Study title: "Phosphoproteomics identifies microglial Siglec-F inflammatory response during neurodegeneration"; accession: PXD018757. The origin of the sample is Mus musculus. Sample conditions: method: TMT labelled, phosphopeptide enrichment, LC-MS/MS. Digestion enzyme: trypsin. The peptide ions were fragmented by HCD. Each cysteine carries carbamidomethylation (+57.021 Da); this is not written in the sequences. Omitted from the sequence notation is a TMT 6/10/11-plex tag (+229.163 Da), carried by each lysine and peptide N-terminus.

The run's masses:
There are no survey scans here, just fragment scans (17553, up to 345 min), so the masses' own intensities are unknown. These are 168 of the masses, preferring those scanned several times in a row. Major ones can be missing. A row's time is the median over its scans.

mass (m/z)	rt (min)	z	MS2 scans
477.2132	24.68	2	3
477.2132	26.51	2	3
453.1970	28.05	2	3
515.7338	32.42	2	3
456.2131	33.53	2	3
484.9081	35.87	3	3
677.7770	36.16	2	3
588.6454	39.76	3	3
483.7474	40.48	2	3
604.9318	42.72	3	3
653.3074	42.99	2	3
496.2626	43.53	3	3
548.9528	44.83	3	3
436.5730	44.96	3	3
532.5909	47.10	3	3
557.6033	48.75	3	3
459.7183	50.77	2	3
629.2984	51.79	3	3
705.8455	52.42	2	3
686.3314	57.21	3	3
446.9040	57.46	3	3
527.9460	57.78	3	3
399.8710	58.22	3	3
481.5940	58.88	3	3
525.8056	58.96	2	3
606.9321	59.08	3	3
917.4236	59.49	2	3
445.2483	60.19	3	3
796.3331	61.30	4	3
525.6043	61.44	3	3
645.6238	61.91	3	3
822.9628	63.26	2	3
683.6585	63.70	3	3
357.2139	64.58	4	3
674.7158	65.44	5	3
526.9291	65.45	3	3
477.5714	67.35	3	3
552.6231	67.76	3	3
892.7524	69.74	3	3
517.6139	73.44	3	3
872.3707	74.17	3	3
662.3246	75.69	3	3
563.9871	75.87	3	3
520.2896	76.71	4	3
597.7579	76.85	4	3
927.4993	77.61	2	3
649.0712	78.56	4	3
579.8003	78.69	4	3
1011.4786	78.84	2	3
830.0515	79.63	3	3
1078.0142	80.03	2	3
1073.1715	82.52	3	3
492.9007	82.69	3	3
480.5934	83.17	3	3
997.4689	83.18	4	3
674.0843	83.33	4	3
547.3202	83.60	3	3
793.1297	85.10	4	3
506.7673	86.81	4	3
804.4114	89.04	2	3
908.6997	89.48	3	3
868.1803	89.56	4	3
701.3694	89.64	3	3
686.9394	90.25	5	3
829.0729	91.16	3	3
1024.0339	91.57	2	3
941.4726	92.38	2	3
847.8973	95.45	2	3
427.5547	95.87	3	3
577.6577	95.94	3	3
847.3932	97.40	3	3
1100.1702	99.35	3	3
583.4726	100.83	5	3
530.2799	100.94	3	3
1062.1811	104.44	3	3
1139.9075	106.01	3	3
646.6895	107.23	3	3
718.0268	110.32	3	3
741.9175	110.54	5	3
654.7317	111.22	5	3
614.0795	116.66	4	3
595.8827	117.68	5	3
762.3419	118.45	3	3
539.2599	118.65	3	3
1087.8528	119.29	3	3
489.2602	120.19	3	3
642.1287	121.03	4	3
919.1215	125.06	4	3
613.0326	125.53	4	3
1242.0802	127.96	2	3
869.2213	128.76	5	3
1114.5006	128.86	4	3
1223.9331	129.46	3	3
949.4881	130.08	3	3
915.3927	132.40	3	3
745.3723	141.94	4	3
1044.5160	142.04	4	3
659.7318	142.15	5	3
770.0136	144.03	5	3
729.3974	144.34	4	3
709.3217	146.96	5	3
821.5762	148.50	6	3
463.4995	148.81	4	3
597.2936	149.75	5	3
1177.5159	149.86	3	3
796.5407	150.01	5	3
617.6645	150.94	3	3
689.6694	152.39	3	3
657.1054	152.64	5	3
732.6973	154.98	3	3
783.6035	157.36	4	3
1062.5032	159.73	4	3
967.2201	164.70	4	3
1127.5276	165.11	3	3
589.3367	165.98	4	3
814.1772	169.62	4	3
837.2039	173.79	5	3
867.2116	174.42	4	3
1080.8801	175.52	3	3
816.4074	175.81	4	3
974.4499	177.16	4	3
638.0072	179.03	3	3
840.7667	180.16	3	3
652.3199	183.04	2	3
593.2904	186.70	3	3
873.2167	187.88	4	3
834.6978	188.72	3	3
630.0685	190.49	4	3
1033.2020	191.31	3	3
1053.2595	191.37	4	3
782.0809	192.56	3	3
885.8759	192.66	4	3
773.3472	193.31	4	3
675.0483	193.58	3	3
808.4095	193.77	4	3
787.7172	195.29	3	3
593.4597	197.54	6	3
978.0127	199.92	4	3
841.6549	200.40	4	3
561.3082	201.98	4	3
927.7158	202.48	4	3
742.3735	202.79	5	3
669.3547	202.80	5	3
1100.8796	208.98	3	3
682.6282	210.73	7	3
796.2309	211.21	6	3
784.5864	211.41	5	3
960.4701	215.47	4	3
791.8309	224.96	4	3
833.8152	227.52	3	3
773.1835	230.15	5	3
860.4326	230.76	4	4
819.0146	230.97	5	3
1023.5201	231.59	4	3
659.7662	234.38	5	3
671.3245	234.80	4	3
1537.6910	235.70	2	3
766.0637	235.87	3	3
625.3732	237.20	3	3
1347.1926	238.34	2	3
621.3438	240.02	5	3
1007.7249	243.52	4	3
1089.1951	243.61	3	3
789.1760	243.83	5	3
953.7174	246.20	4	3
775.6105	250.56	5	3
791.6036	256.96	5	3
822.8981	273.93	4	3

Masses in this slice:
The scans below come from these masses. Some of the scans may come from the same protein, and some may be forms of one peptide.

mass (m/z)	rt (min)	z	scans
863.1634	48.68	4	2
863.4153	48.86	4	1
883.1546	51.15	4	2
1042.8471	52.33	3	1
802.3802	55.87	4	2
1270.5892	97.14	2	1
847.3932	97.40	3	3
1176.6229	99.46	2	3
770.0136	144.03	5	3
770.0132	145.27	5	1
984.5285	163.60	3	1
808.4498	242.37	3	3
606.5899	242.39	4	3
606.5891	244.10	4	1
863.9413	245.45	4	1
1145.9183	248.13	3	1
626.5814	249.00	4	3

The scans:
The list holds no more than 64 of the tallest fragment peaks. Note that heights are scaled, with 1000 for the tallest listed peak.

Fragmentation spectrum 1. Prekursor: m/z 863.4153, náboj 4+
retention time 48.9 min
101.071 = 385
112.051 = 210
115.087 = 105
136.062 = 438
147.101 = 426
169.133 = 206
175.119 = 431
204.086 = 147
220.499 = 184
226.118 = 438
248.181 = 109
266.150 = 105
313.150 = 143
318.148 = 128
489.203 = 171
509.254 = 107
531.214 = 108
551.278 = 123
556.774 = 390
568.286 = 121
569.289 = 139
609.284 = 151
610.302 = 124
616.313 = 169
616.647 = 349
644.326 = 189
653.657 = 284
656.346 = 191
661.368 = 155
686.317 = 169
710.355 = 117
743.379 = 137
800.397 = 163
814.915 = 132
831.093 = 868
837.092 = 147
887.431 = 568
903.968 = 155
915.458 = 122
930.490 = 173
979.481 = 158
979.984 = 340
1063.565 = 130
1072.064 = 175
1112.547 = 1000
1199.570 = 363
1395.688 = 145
ID: S[+79.9663]RS[+79.9663]PSQ[+0.9840]QRLSPQGQQPVSPQSGSPQQQR - 25%; else S[+79.9663]RS[+79.9663]PSQQ[+0.9840]RLSPQGQQPVSPQSGSPQQQR - 25%; else SRS[+79.9663]PSQQRLS[+79.9663]PQGQQPVSPQSGSPQQQR at M+1 - 15%; else S[+79.9663]RSPSQQRLS[+79.9663]PQGQQPVSPQSGSPQQQR at M+1 - 10%; else anything else - 25%
Ions assigned for the leading candidate: immonium Q (101.071) | y1 (175.119) | internal SPQ (313.150) | y10 2+ (556.774) | y5 (656.346) | b10-H3PO4 2+ (710.355) | y6 (743.379) | y7 (800.397) | y8 (887.431) | b15-H3PO4 2+ (979.481) | b15-H3PO4 2+ iso1 (979.984) | y10 (1112.547) | y11 (1199.570) | y13 (1395.688)

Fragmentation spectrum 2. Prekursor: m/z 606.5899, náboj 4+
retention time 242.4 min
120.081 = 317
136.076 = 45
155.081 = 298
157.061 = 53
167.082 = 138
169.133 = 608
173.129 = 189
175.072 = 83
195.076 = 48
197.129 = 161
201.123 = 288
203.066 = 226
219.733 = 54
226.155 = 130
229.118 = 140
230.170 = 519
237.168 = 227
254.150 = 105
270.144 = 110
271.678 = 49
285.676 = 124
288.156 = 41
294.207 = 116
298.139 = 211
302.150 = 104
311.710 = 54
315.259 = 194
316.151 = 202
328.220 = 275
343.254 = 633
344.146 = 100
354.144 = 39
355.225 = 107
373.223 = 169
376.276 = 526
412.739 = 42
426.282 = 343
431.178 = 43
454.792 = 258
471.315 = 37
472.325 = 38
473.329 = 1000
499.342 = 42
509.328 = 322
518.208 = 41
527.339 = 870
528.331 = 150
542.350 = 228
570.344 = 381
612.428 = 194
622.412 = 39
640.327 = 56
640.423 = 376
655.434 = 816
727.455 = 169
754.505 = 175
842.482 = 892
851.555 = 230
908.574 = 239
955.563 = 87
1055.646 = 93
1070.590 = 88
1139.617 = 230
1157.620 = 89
ID: LPSISDLDSIFGPVLS[+79.9663]PK - 99%
Ions assigned: immonium F (120.081) | internal GP (155.081) | internal PV-CO (169.133) | internal SI-CO (173.129) | internal SD-CO (175.072) | internal PV (197.129) | internal SI (201.123) | internal SD (203.066) | internal DL (229.118) | intact tag (230.170) | y2 2+ (237.168) | internal GPV (254.150) | internal SIS-H2O (270.144) | y3-H3PO4 2+ (271.678) | internal SIS (288.156) | internal ISD-H2O (298.139) | internal FGP (302.150) | a1 (315.259) | internal ISD (316.151) | y4-H3PO4 2+ (328.220) | b1 (343.254) | internal DLD (344.146) | y1 (376.276) | y6-H3PO4 2+ (426.282) | internal SDLD (431.178) | y7-H3PO4 2+ (454.792) | y2 (473.329) | a3 (499.342) | b3-H2O (509.328) | b3 (527.339) | y8-H3PO4 2+ (528.331) | y3-H3PO4 (542.350) | a4 (612.428) | b4-H2O (622.412) | y3 (640.327) | b4 (640.423) | y4-H3PO4 (655.434) | b5 (727.455) | y5-H3PO4 (754.505) | b6 (842.482) | y6-H3PO4 (851.555) | y7-H3PO4 (908.574) | b7 (955.563) | y8-H3PO4 (1055.646) | b8 (1070.590) | b9-H2O (1139.617) | b9 (1157.620)

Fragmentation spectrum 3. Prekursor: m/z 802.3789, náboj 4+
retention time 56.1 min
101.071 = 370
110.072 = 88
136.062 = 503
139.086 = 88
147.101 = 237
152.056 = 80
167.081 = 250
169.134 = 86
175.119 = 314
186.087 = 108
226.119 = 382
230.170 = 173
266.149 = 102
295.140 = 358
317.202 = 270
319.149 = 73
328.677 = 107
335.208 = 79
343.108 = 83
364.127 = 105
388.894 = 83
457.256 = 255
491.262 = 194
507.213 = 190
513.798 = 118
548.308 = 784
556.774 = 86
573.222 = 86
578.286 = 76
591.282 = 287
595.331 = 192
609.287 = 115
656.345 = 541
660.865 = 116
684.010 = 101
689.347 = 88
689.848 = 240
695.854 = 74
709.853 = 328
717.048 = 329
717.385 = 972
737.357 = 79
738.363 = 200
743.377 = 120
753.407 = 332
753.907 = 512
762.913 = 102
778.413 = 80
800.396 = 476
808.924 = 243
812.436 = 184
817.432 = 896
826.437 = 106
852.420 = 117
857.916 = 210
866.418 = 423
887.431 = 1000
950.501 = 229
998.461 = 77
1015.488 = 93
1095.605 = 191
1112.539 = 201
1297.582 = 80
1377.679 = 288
ID: SPSQQRLS[+79.9663]PQGQQPVS[+79.9663]PQSGSPQQQR - 98%
Ions assigned: immonium Q (101.071) | y1 (175.119) | internal QG (186.087) | internal PQ (226.119) | intact tag (230.170) | b1 (317.202) | y5 2+ (328.677) | internal PVS[+79.9663] (364.127) | b6 2+ (457.256) | b7 2+ (513.798) | b8-H3PO4 2+ (548.308) | y10 2+ (556.774) | y11-H3PO4 2+ (591.282) | y5 (656.345) | b10-H3PO4 2+ (660.865) | y13-H3PO4 2+ (689.347) | b10 2+ (709.853) | b11 2+ (738.363) | y6 (743.377) | b12-H3PO4 2+ (753.407) | b12-H3PO4 2+ iso1 (753.907) | y7 (800.396) | b13-H3PO4 2+ (817.432) | b13-NH3 2+ (857.916) | b13 2+ (866.418) | y8 (887.431) | y9-NH3 (998.461) | y9 (1015.488) | b8-H3PO4 (1095.605) | y10 (1112.539) | y13-H3PO4 (1377.679)

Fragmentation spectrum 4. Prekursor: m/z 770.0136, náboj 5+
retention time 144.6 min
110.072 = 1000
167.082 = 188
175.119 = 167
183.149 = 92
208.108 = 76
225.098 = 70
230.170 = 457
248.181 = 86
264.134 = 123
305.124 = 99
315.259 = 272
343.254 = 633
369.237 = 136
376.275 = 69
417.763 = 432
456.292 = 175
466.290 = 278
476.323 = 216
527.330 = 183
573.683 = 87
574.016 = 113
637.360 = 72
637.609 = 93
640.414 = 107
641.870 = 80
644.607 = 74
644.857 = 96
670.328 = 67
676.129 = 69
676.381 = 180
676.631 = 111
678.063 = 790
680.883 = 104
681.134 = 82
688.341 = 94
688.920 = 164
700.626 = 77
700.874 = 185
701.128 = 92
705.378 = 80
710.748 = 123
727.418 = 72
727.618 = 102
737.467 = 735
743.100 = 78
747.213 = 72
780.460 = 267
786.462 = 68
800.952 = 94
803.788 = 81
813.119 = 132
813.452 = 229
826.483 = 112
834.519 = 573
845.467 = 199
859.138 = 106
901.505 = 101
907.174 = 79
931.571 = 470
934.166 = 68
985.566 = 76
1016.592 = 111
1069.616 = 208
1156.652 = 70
ID: LPPGKPGVGDVSRPFS[+79.9663]PPIHSSS[+79.9663]PPPIAPLAR - 40%; else LPPGKPGVGDVS[+79.9663]RPFSPPIHSSS[+79.9663]PPPIAPLAR - 10%; else LPPGKPGVGDVSRPFS[+79.9663]PPIHS[+79.9663]SSPPPIAPLAR - 10%; else LPPGKPGVGDVSRPFS[+79.9663]PPIHSS[+79.9663]SPPPIAPLAR - 10%; else anything else - 30%
Ions assigned for the leading candidate: immonium H (110.072) | y1 (175.119) | internal HS (225.098) | intact tag (230.170) | a1 (315.259) | b1 (343.254) | y7 2+ (369.237) | y8 2+ (417.763) | y4 (456.292) | y9 2+ (466.290) | b5 2+ (476.323) | y5 (527.330) | b13 3+ (573.683) | b13 3+ iso1 (574.016) | y6 (640.414) | b10 2+ (688.920) | y7 (737.467) | b19 3+ (813.119) | b19 3+ iso1 (813.452) | y8 (834.519) | y9 (931.571) | b16-H3PO4 2+ (1016.592)

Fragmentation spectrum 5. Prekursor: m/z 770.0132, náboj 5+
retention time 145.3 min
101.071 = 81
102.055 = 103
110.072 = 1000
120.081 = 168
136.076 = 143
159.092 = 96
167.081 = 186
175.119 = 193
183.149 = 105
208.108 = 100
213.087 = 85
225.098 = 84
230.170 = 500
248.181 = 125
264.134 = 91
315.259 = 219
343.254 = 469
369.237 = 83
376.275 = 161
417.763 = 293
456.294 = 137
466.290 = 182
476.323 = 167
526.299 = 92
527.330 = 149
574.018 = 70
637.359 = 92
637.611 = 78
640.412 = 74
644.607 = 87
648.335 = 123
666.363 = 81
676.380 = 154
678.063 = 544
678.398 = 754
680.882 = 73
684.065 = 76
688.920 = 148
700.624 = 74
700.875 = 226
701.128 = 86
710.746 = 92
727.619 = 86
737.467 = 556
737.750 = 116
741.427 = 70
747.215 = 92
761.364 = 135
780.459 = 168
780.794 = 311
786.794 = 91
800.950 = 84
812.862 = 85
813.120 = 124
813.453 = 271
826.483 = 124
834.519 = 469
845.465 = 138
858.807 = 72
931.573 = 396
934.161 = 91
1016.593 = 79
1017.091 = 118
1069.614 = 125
ID: LPPGKPGVGDVSRPFS[+79.9663]PPIHSSS[+79.9663]PPPIAPLAR - 40%; else LPPGKPGVGDVS[+79.9663]RPFSPPIHSSS[+79.9663]PPPIAPLAR - 10%; else LPPGKPGVGDVSRPFS[+79.9663]PPIHS[+79.9663]SSPPPIAPLAR - 10%; else LPPGKPGVGDVSRPFS[+79.9663]PPIHSS[+79.9663]SPPPIAPLAR - 10%; else anything else - 30%
Ions assigned for the leading candidate: immonium H (110.072) | immonium F (120.081) | y1 (175.119) | internal HS (225.098) | intact tag (230.170) | a1 (315.259) | b1 (343.254) | y7 2+ (369.237) | y8 2+ (417.763) | y4 (456.294) | y9 2+ (466.290) | b5 2+ (476.323) | y5 (527.330) | y6 (640.412) | b10 2+ (688.920) | y7 (737.467) | b19 3+ (813.120) | b19 3+ iso1 (813.453) | y8 (834.519) | b20 3+ (858.807) | y9 (931.573) | b16-H3PO4 2+ (1016.593) | b16-H3PO4 2+ iso1 (1017.091)

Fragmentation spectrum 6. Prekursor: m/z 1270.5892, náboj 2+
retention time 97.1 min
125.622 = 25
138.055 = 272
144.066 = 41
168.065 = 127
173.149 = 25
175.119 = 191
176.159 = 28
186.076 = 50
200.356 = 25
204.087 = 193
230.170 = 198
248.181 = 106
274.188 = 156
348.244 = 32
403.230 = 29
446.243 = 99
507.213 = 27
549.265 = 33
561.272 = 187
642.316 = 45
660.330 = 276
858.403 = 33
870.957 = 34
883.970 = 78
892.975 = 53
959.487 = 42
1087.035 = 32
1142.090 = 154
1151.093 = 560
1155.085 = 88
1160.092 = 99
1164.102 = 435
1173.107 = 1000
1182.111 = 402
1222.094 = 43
ID: TDDVS[+79.9663]EKTS[+79.9663]LADQEEVR - 65%; else TDDVS[+79.9663]EKT[+79.9663]SLADQEEVR - 25%; else TDDVSEKT[+79.9663]S[+79.9663]LADQEEVR - 10%
Ions assigned for the leading candidate: y1 (175.119) | intact tag (230.170) | y2 (274.188) | y3 (403.230) | b2 (446.243) | b3 (561.272) | y5-H2O (642.316) | b6-H3PO4 (858.403) | y8 (959.487)

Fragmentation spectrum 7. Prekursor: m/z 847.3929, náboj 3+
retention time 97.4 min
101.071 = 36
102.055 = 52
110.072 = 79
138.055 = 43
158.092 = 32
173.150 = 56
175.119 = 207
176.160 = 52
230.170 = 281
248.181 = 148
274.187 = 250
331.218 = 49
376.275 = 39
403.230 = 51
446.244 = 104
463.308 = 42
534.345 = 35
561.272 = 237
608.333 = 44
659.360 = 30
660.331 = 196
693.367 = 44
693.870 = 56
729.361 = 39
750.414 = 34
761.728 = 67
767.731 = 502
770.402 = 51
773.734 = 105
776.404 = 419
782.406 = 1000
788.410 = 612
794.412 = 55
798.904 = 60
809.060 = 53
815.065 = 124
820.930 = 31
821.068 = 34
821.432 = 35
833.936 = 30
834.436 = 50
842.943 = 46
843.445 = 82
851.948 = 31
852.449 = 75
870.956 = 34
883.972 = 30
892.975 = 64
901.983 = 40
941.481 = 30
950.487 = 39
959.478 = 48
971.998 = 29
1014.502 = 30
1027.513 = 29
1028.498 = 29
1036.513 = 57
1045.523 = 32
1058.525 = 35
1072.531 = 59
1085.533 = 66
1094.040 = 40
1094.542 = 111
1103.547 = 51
ID: TDDVS[+79.9663]EKTS[+79.9663]LADQEEVR - 85%; else TDDVS[+79.9663]EKT[+79.9663]SLADQEEVR - 10%
Ions assigned for the leading candidate: immonium Q (101.071) | immonium E (102.055) | y1-NH3 (158.092) | y1 (175.119) | intact tag (230.170) | y2 (274.187) | b1 (331.218) | y3 (403.230) | b2 (446.244) | b3 (561.272) | b7-H3PO4 2+ (608.333) | b5-H3PO4 (729.361) | b10-H3PO4 2+ (798.904) | y8 (959.478) | y9-H3PO4 (1028.498)

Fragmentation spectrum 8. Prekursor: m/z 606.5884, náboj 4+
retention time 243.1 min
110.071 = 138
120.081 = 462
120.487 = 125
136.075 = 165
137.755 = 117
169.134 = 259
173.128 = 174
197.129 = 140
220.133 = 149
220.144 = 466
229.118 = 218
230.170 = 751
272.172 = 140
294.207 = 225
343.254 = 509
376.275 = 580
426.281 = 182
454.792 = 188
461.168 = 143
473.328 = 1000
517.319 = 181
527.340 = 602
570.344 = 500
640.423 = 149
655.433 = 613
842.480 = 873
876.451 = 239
Same precursor as scan 2. Recurring here: scan 2's b1, b3, b4, b6, y1 and y2.
ID: LPSISDLDSIFGPVLS[+79.9663]PK - 99%
Ions assigned: immonium F (120.081) | internal PV-CO (169.134) | internal PV (197.129) | internal DL (229.118) | intact tag (230.170) | b1 (343.254) | y1 (376.275) | y6-H3PO4 2+ (426.281) | y7-H3PO4 2+ (454.792) | y2 (473.328) | b3 (527.340) | b4 (640.423) | y4-H3PO4 (655.433) | b6 (842.480)

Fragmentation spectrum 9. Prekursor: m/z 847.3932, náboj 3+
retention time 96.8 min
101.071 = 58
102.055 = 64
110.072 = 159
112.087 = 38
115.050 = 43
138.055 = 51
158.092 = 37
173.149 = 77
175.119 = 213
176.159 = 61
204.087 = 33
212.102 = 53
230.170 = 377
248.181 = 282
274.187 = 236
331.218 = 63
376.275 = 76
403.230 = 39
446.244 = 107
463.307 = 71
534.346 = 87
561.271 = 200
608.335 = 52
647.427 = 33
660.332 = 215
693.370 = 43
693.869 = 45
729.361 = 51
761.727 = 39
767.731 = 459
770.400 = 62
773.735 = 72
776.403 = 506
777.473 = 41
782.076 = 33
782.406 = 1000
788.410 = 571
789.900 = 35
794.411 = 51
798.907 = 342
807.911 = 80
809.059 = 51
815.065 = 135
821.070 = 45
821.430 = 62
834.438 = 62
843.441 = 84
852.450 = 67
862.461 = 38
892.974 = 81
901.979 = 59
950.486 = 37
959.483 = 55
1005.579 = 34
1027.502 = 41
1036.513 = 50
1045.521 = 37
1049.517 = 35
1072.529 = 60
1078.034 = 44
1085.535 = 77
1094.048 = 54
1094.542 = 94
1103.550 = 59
Same precursor as scan 7. Recurring here: that scan's b1, b2, b3, y1, y2, y3 and y8.
ID: TDDVS[+79.9663]EKTS[+79.9663]LADQEEVR - 75%; else TDDVS[+79.9663]EKT[+79.9663]SLADQEEVR - 20%
Ions assigned for the leading candidate: immonium Q (101.071) | immonium E (102.055) | immonium R-NH3 (112.087) | y1-NH3 (158.092) | y1 (175.119) | intact tag (230.170) | y2 (274.187) | b1 (331.218) | y3 (403.230) | b2 (446.244) | b3 (561.271) | b7-H3PO4 2+ (608.335) | b5-H3PO4 (729.361) | b10-H3PO4 2+ (798.907) | y8 (959.483)

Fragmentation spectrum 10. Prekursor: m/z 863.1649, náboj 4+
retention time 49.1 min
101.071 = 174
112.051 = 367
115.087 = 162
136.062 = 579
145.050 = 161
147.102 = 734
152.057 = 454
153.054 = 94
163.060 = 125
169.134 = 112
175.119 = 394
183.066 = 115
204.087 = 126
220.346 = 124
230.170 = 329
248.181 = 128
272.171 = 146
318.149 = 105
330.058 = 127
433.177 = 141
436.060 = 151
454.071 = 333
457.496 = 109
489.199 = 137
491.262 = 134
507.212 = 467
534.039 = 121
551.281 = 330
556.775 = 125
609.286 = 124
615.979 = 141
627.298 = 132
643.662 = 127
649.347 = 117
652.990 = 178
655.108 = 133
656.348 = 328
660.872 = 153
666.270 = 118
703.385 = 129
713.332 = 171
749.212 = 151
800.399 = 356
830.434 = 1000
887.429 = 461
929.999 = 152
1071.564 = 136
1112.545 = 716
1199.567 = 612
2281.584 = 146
ID: SRS[+79.9663]PSQQRLS[+79.9663]PQGQQPVSPQSGSPQQQR - 25%; else S[+79.9663]RSPSQQRLS[+79.9663]PQGQQPVSPQSGSPQQQR - 15%; else SRSPS[+79.9663]QQRLS[+79.9663]PQGQQPVSPQSGSPQQQR - 5%; else S[+79.9663]RS[+79.9663]PSQQRLSPQGQQPVSPQSGSPQQQR - 5%; else anything else - 50%
Ions assigned for the leading candidate: immonium Q (101.071) | y1 (175.119) | intact tag (230.170) | y10 2+ (556.775) | y5 (656.348) | y7 (800.399) | y8 (887.429) | y10 (1112.545) | y11 (1199.567)

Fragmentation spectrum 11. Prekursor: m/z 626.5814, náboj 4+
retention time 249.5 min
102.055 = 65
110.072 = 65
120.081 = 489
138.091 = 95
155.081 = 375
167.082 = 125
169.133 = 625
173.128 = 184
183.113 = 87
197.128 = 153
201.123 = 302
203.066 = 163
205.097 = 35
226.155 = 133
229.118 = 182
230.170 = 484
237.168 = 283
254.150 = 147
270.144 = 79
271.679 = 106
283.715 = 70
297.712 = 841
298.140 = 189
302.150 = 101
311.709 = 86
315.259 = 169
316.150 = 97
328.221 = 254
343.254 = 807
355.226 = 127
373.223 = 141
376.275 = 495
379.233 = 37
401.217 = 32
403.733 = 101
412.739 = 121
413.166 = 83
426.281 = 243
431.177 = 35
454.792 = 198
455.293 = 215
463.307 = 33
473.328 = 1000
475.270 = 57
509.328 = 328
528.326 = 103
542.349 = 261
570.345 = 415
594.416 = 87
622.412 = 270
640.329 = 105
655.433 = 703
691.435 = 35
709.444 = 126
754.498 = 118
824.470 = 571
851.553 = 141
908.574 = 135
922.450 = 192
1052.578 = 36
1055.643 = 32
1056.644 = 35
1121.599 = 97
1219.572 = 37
Against scan 2, this peptide measures about 79.97 Da heavier. Shared peaks include scan 2's b1, y1, y2, y2 2+ and y3. Moved by the same mass: scan 2's b6 to 922.450.
ID: LPS[+79.9663]ISDLDSIFGPVLS[+79.9663]PK - 98%
Ions assigned: immonium F (120.081) | internal GP (155.081) | internal PV-CO (169.133) | internal IS-CO (173.128) | internal IS-H2O (183.113) | internal PV (197.128) | internal IS (201.123) | internal SD (203.066) | internal FG (205.097) | internal DL (229.118) | intact tag (230.170) | y2 2+ (237.168) | internal GPV (254.150) | y3-H3PO4 2+ (271.679) | internal ISD-H2O (298.140) | internal FGP (302.150) | a1 (315.259) | internal ISD (316.150) | y4-H3PO4 2+ (328.221) | b1 (343.254) | y1 (376.275) | internal FGPV (401.217) | y6-H3PO4 2+ (426.281) | internal SDLD (431.177) | y7-H3PO4 2+ (454.792) | y7-H3PO4 2+ iso1 (455.293) | y2 (473.328) | y6 2+ (475.270) | b3-H3PO4 (509.328) | y8-H3PO4 2+ (528.326) | y3-H3PO4 (542.349) | b4-H3PO4 (622.412) | y3 (640.329) | y4-H3PO4 (655.433) | b5-H3PO4 (709.444) | y5-H3PO4 (754.498) | b6-H3PO4 (824.470) | y6-H3PO4 (851.553) | y7-H3PO4 (908.574) | b6 (922.450) | b8-H3PO4 (1052.578) | y8-H3PO4 (1055.643) | y8-H3PO4 iso1 (1056.644) | b9-H2O (1219.572)

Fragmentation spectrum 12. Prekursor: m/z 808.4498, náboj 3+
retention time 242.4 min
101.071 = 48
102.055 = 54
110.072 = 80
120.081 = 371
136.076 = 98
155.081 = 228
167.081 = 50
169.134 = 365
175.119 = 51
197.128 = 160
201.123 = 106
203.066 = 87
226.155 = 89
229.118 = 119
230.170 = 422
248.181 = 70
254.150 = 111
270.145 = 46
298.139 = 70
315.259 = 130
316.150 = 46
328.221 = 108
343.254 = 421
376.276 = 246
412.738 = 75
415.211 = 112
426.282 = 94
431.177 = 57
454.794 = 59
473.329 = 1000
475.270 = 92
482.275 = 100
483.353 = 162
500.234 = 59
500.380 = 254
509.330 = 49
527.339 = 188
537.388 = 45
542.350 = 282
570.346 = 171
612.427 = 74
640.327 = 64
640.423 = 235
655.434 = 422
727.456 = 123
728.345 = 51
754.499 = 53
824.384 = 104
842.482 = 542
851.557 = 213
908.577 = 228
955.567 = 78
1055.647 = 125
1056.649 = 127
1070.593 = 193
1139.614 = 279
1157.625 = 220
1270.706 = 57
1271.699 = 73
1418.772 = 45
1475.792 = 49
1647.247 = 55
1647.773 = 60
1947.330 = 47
Same neutral mass as scan 2, at another charge and at about the same time. Shared peaks include scan 2's b5, b6, b7, b8, b9, y1, y2 and y3.
ID: LPSISDLDSIFGPVLS[+79.9663]PK - 99%
Ions assigned: immonium F (120.081) | internal GP (155.081) | internal PV-CO (169.134) | internal PV (197.128) | internal SI (201.123) | internal SD (203.066) | internal DL (229.118) | intact tag (230.170) | internal GPV (254.150) | internal ISD-H2O (298.139) | a1 (315.259) | internal ISD (316.150) | y4-H3PO4 2+ (328.221) | b1 (343.254) | y1 (376.276) | y6-H3PO4 2+ (426.282) | internal SDLD (431.177) | y7-H3PO4 2+ (454.794) | y2 (473.329) | y6 2+ (475.270) | internal PSISD (500.234) | b3-H2O (509.330) | b3 (527.339) | y3-H3PO4 (542.350) | a4 (612.427) | y3 (640.327) | b4 (640.423) | y4-H3PO4 (655.434) | b5 (727.456) | y5-H3PO4 (754.499) | b6 (842.482) | y6-H3PO4 (851.557) | y7-H3PO4 (908.577) | b7 (955.567) | y8-H3PO4 (1055.647) | y8-H3PO4 iso1 (1056.649) | b8 (1070.593) | b9-H2O (1139.614) | b9 (1157.625) | b10 (1270.706) | b10 iso1 (1271.699)

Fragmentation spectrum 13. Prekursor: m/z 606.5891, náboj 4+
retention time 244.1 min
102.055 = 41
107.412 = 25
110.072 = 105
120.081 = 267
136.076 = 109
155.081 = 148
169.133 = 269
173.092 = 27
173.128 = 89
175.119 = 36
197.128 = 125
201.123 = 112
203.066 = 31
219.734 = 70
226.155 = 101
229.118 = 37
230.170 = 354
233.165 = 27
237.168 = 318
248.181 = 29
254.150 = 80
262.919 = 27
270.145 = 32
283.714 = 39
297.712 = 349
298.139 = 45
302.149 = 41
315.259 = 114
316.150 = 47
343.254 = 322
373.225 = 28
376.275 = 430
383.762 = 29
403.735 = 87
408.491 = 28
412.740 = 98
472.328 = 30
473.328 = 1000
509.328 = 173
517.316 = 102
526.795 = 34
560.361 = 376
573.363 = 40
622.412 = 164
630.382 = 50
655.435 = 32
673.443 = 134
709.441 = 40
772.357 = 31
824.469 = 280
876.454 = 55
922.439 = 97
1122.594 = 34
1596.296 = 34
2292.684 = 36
Same neutral mass as scan 12, at another charge, but 2 min later. A modification may sit on another residue here, which would move the fragments between the two sites. Recurring here: scan 12's b1, y1 and y2.
ID: LPS[+79.9663]ISDLDSIFGPVLSPK - 95%; else LPSIS[+79.9663]DLDSIFGPVLSPK - 5%
Ions assigned for the leading candidate: immonium F (120.081) | internal GP (155.081) | internal PV-CO (169.133) | internal IS-CO (173.128) | internal PV (197.128) | internal IS (201.123) | internal SD (203.066) | internal DL (229.118) | intact tag (230.170) | y2 2+ (237.168) | internal GPV (254.150) | internal ISD-H2O (298.139) | internal FGP (302.149) | a1 (315.259) | internal ISD (316.150) | b1 (343.254) | y1 (376.275) | y2 (473.328) | b3-H3PO4 (509.328) | y3 (560.361) | b4-H3PO4 (622.412) | y4-H2O (655.435) | y4 (673.443) | b5-H3PO4 (709.441) | b6-H3PO4 (824.469) | b6 (922.439)

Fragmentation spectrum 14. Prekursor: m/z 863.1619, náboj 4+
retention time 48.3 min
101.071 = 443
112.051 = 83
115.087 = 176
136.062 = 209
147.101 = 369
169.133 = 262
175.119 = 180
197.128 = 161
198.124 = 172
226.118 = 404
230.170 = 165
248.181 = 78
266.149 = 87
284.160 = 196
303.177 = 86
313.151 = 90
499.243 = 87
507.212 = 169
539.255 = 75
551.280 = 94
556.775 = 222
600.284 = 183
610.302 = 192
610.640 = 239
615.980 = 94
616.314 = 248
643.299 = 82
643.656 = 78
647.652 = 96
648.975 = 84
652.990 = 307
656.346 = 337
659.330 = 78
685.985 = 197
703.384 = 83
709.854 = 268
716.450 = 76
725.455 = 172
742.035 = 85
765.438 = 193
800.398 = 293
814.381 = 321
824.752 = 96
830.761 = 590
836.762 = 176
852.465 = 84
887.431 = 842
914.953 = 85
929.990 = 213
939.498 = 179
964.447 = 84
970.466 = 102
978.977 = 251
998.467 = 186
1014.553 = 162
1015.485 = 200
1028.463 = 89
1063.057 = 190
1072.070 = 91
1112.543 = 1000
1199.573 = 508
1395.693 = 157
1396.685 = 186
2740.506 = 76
ID: SRS[+79.9663]PSQQRLS[+79.9663]PQGQQPVSPQSGSPQQQR - 30%; else S[+79.9663]RSPSQQRLS[+79.9663]PQGQQPVSPQSGSPQQQR - 25%; else S[+79.9663]RS[+79.9663]PSQQRLSPQGQQPVSPQSGSPQQQR - 15%; else SRSPS[+79.9663]QQRLS[+79.9663]PQGQQPVSPQSGSPQQQR - 10%; else anything else - 20%
Ions assigned for the leading candidate: immonium Q (101.071) | internal PV-CO (169.133) | y1 (175.119) | internal PV (197.128) | internal PQ-CO (198.124) | internal PQ (226.118) | intact tag (230.170) | internal PVS-H2O (266.149) | internal PVS (284.160) | y2 (303.177) | internal PSQ (313.151) | y9-H2O 2+ (499.243) | internal PQGQQ (539.255) | y10 2+ (556.775) | y11 2+ (600.284) | y5 (656.346) | b10-H3PO4 2+ (709.854) | y7 (800.398) | y8 (887.431) | b14-H3PO4 2+ (914.953) | b24 3+ (964.447) | b15-H3PO4 2+ (978.977) | y9-NH3 (998.467) | y9 (1015.485) | y10 (1112.543) | y11 (1199.573) | y13 (1395.693) | y13 iso1 (1396.685)

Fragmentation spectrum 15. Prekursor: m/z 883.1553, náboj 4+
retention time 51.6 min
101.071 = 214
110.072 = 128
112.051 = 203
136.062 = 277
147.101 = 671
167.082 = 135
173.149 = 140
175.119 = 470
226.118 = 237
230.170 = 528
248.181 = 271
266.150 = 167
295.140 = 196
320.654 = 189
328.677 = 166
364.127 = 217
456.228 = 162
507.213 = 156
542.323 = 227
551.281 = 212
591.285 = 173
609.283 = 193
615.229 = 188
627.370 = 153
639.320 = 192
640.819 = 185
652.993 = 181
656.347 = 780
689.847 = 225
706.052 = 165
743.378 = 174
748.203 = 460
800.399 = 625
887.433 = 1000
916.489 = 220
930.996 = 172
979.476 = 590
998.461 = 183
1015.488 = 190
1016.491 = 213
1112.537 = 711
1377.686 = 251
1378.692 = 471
Against scan 3, this peptide measures about 323.11 Da heavier. Recurring here: that scan's y1, y5, y5 2+, y6, y7, y8, y9 and y10.
ID: SRS[+79.9663]PSQQRLS[+79.9663]PQGQQPVS[+79.9663]PQSGSPQQQR - 50%; else S[+79.9663]RSPSQQRLS[+79.9663]PQGQQPVS[+79.9663]PQSGSPQQQR - 25%; else SRS[+79.9663]PS[+79.9663]QQRLSPQGQQPVS[+79.9663]PQSGSPQQQR - 5%; else anything else - 20%
Ions assigned for the leading candidate: immonium Q (101.071) | y1 (175.119) | internal PQ (226.118) | intact tag (230.170) | b3 2+ (320.654) | y5 2+ (328.677) | internal PVS[+79.9663] (364.127) | b3-H3PO4 (542.323) | y11-H3PO4 2+ (591.285) | y5-NH3 (639.320) | y12-H3PO4 2+ (640.819) | y5 (656.347) | y6 (743.378) | y7 (800.399) | y8 (887.433) | y9-NH3 (998.461) | y9 (1015.488) | y9 iso1 (1016.491) | y10 (1112.537) | y13-H3PO4 (1377.686)

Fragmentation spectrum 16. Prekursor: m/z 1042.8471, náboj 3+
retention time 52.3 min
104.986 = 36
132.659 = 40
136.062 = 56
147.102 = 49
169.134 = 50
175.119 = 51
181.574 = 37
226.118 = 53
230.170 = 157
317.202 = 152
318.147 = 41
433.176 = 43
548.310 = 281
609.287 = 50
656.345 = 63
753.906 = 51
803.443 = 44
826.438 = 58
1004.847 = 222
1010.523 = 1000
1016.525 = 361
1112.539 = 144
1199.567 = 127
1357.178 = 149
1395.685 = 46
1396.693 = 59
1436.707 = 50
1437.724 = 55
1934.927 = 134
Against scan 3, the neutral mass is about 79.97 Da lighter. The peaks in common include that scan's b1, y1, y5 and y10.
ID: SPSQQRLS[+79.9663]PQGQQPVSPQSGSPQQQR - 75%; else SPS[+79.9663]QQRLSPQGQQPVSPQSGSPQQQR - 10%; else anything else - 15%
Ions assigned for the leading candidate: y1 (175.119) | intact tag (230.170) | b1 (317.202) | b8-H3PO4 2+ (548.310) | y5 (656.345) | y10 (1112.539) | y11 (1199.567) | y13 (1395.685) | y13 iso1 (1396.693)

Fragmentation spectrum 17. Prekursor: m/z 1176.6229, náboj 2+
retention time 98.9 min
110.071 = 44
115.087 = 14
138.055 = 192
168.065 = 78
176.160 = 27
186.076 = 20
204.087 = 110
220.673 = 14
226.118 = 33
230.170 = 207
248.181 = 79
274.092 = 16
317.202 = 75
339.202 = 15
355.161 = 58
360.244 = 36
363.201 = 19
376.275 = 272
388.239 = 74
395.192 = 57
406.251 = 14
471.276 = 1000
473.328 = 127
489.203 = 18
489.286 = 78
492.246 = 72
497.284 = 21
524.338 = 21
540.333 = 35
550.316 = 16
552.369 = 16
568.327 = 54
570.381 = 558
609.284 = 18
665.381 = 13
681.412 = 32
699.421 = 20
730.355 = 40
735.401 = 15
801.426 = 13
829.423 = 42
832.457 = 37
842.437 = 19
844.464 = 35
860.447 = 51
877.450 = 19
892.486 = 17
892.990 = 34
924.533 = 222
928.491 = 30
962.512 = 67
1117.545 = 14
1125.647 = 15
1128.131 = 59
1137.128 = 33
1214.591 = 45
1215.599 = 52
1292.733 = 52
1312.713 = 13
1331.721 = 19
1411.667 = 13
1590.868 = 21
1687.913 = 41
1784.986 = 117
ID: SAT[+79.9663]PPPAEPASLPQEPPK - 99%
Ions assigned: internal PQ (226.118) | intact tag (230.170) | b1 (317.202) | internal LPQ (339.202) | internal PQE (355.161) | a2 (360.244) | internal PPPA (363.201) | y1 (376.275) | b2 (388.239) | internal PPAE (395.192) | b3-H3PO4 (471.276) | y2 (473.328) | internal PPPAE (492.246) | y3-H2O (552.369) | b4-H3PO4 (568.327) | y3 (570.381) | b5-H3PO4 (665.381) | y4-H2O (681.412) | y4 (699.421) | y15 2+ (892.486) | y15 2+ iso1 (892.990) | y6 (924.533) | b8-H3PO4 (962.512) | y10 (1292.733)

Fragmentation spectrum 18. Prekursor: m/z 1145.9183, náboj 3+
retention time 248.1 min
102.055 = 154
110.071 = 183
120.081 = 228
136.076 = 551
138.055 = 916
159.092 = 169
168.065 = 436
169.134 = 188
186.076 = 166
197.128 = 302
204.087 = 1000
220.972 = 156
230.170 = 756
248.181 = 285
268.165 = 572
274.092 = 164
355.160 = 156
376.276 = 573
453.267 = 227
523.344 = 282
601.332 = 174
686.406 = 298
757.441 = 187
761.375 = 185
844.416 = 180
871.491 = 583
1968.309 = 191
ID: GPS[+79.9663]PLTMGAQDTLPVAAAFTETVNAYFK - 90%
Ions assigned: immonium E (102.055) | immonium F (120.081) | immonium Y (136.076) | intact tag (230.170) | internal PVA (268.165) | y1 (376.276) | b3-H3PO4 (453.267) | y2 (523.344) | y3 (686.406) | y4 (757.441) | b5 (761.375) | b6-H2O (844.416) | y5 (871.491)

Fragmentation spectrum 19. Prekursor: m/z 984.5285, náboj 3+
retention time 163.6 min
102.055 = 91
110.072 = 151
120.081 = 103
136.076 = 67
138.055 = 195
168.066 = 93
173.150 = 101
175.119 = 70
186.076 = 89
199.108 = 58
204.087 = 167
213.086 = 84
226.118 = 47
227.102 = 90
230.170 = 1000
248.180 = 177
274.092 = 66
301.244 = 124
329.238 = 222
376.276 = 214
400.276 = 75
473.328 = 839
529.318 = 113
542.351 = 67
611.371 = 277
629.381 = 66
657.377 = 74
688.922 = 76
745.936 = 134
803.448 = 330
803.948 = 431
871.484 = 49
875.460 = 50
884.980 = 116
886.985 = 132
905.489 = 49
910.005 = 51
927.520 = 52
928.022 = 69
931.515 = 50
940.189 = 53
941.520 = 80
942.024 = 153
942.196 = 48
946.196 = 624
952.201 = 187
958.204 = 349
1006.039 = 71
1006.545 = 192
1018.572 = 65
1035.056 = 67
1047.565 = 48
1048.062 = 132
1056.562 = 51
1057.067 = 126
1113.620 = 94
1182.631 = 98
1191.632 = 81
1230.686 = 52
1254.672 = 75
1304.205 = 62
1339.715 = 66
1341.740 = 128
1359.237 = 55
ID: VAEQTFIKDDYLETLSS[+79.9663]PK - 90%; else VAEQTFIKDDYLETLS[+79.9663]SPK - 5%
Ions assigned for the leading candidate: immonium E (102.055) | immonium F (120.081) | immonium Y (136.076) | intact tag (230.170) | a1 (301.244) | b1 (329.238) | y1 (376.276) | b2 (400.276) | y2 (473.328) | b3 (529.318) | y3-H3PO4 (542.351) | y4-H3PO4 (629.381) | b4 (657.377) | b9 2+ (745.936) | b10 2+ (803.448) | b10 2+ iso1 (803.948) | b11 2+ (884.980) | b6 (905.489) | b12 2+ (941.520) | b12 2+ iso1 (942.024) | b13 2+ (1006.039) | b7 (1018.572) | b14-H2O 2+ (1047.565) | b14-NH3 2+ (1048.062) | b14 2+ (1056.562) | b14 2+ iso1 (1057.067)

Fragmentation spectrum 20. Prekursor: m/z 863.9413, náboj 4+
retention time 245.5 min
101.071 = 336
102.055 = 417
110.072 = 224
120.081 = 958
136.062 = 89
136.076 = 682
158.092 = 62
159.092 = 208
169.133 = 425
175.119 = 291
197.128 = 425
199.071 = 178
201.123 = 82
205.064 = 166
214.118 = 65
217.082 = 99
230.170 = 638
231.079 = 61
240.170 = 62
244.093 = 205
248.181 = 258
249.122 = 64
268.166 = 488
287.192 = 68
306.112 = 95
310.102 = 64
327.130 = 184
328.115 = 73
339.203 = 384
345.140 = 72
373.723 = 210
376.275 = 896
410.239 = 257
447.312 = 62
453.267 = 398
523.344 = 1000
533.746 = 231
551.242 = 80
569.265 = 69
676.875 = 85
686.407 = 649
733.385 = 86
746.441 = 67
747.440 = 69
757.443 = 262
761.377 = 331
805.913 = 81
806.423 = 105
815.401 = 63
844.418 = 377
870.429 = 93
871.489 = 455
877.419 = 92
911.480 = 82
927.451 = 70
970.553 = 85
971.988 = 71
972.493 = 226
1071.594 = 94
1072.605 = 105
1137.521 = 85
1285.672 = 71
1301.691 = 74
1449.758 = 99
ID: GPS[+79.9663]PLTM[+15.9949]GAQDTLPVAAAFTETVNAYFK at M+1 - 90%
Ions assigned: immonium Q (101.071) | immonium E (102.055) | immonium F (120.081) | immonium Y (136.076) | internal PV-CO (169.133) | internal PV (197.128) | internal DT-H2O (199.071) | internal TV (201.123) | internal M[+15.9949]G (205.064) | internal VN (214.118) | internal DT (217.082) | intact tag (230.170) | internal QD (244.093) | internal FT (249.122) | internal PVA (268.166) | b1 (287.192) | internal TM[+15.9949]G (306.112) | internal QDT-H2O (327.130) | internal PVAA (339.203) | internal QDT (345.140) | y1 (376.275) | internal PVAAA (410.239) | b3-H3PO4 (453.267) | y2 (523.344) | b3 (551.242) | y3 (686.407) | a5 (733.385) | y4 (757.443) | b5 (761.377) | b6-H2O (844.418) | y5 (871.489) | b7-H3PO4 (911.480) | y6 (970.553) | y7 (1071.594) | y7 iso1 (1072.605) | b9 (1137.521) | y9 (1301.691)

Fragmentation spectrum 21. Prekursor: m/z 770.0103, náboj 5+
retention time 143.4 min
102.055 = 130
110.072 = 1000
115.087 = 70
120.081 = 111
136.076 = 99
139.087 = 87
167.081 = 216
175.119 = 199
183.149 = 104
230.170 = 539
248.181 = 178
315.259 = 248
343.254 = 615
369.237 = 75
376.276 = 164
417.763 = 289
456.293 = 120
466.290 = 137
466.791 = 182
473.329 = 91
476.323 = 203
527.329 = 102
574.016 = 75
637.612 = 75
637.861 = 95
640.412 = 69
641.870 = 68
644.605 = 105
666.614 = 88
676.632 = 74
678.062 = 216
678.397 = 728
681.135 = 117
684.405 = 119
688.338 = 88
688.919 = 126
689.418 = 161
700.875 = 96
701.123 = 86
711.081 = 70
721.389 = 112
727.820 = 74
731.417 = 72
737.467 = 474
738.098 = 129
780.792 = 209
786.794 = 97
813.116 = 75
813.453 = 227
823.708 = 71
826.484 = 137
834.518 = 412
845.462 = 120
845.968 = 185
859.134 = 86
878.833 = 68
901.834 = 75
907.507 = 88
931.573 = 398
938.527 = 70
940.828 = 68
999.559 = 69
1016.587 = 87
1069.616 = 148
ID: LPPGKPGVGDVSRPFS[+79.9663]PPIHSSS[+79.9663]PPPIAPLAR - 40%; else LPPGKPGVGDVS[+79.9663]RPFSPPIHSSS[+79.9663]PPPIAPLAR - 10%; else LPPGKPGVGDVSRPFS[+79.9663]PPIHS[+79.9663]SSPPPIAPLAR - 10%; else LPPGKPGVGDVSRPFS[+79.9663]PPIHSS[+79.9663]SPPPIAPLAR - 10%; else anything else - 30%
Ions assigned for the leading candidate: immonium H (110.072) | immonium F (120.081) | y1 (175.119) | intact tag (230.170) | a1 (315.259) | b1 (343.254) | y7 2+ (369.237) | y8 2+ (417.763) | y4 (456.293) | y9 2+ (466.290) | b5 2+ (476.323) | y5 (527.329) | y6 (640.412) | b10 2+ (688.919) | b10 2+ iso1 (689.418) | y7 (737.467) | b19 3+ (813.116) | y8 (834.518) | y9 (931.573) | b16-H3PO4 2+ (1016.587)

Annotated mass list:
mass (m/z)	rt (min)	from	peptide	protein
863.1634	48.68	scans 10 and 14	SRS[+79.9663]PSQQRLS[+79.9663]PQGQQPVSPQSGSPQQQR (only a guess)	Syn3, if the peptide is right
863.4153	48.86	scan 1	S[+79.9663]RS[+79.9663]PSQ[+0.9840]QRLSPQGQQPVSPQSGSPQQQR (only a guess)	Syn3, if the peptide is right
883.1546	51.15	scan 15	SRS[+79.9663]PSQQRLS[+79.9663]PQGQQPVS[+79.9663]PQSGSPQQQR (site uncertain)	Syn3
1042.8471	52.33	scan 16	SPSQQRLS[+79.9663]PQGQQPVSPQSGSPQQQR (site uncertain)	Syn3
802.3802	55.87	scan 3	SPSQQRLS[+79.9663]PQGQQPVS[+79.9663]PQSGSPQQQR	Syn3
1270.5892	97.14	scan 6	TDDVS[+79.9663]EKTS[+79.9663]LADQEEVR (site uncertain)	Atp8a1
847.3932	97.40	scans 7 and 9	TDDVS[+79.9663]EKTS[+79.9663]LADQEEVR (site uncertain)	Atp8a1
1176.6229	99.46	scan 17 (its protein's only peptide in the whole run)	SAT[+79.9663]PPPAEPASLPQEPPK	G3bp2 (rests on one peptide)
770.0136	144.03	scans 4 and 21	LPPGKPGVGDVSRPFS[+79.9663]PPIHSSS[+79.9663]PPPIAPLAR (only a guess)	Sgip1, if the peptide is right
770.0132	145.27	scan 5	LPPGKPGVGDVSRPFS[+79.9663]PPIHSSS[+79.9663]PPPIAPLAR (only a guess)	Sgip1, if the peptide is right
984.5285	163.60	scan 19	VAEQTFIKDDYLETLSS[+79.9663]PK (site uncertain)	Sgip1
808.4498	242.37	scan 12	LPSISDLDSIFGPVLS[+79.9663]PK	Sgip1
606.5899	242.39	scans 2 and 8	LPSISDLDSIFGPVLS[+79.9663]PK	Sgip1
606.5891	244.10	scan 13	LPS[+79.9663]ISDLDSIFGPVLSPK (site uncertain)	Sgip1
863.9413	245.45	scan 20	GPS[+79.9663]PLTM[+15.9949]GAQDTLPVAAAFTETVNAYFK at M+1	Sgip1
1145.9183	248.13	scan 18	GPS[+79.9663]PLTMGAQDTLPVAAAFTETVNAYFK	Sgip1
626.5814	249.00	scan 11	LPS[+79.9663]ISDLDSIFGPVLS[+79.9663]PK	Sgip1

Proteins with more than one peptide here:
- Scans 2, 8, 11, 12, 13, 18, 19 and 20: 3 peptides of SH3-containing GRB2-like protein 3-interacting protein 1 (Sgip1, Q8VD37). These scans cover residues 285-302, 382-400 and 526-553 of its 806 residues. Scans 4, 5 and 21 may belong here too.
- Scans 3, 15 and 16: 2 peptides of Synapsin-3 (Syn3, Q8JZP2). These scans cover residues 452-479 of its 579 residues. Scans 1, 10 and 14 may belong here too.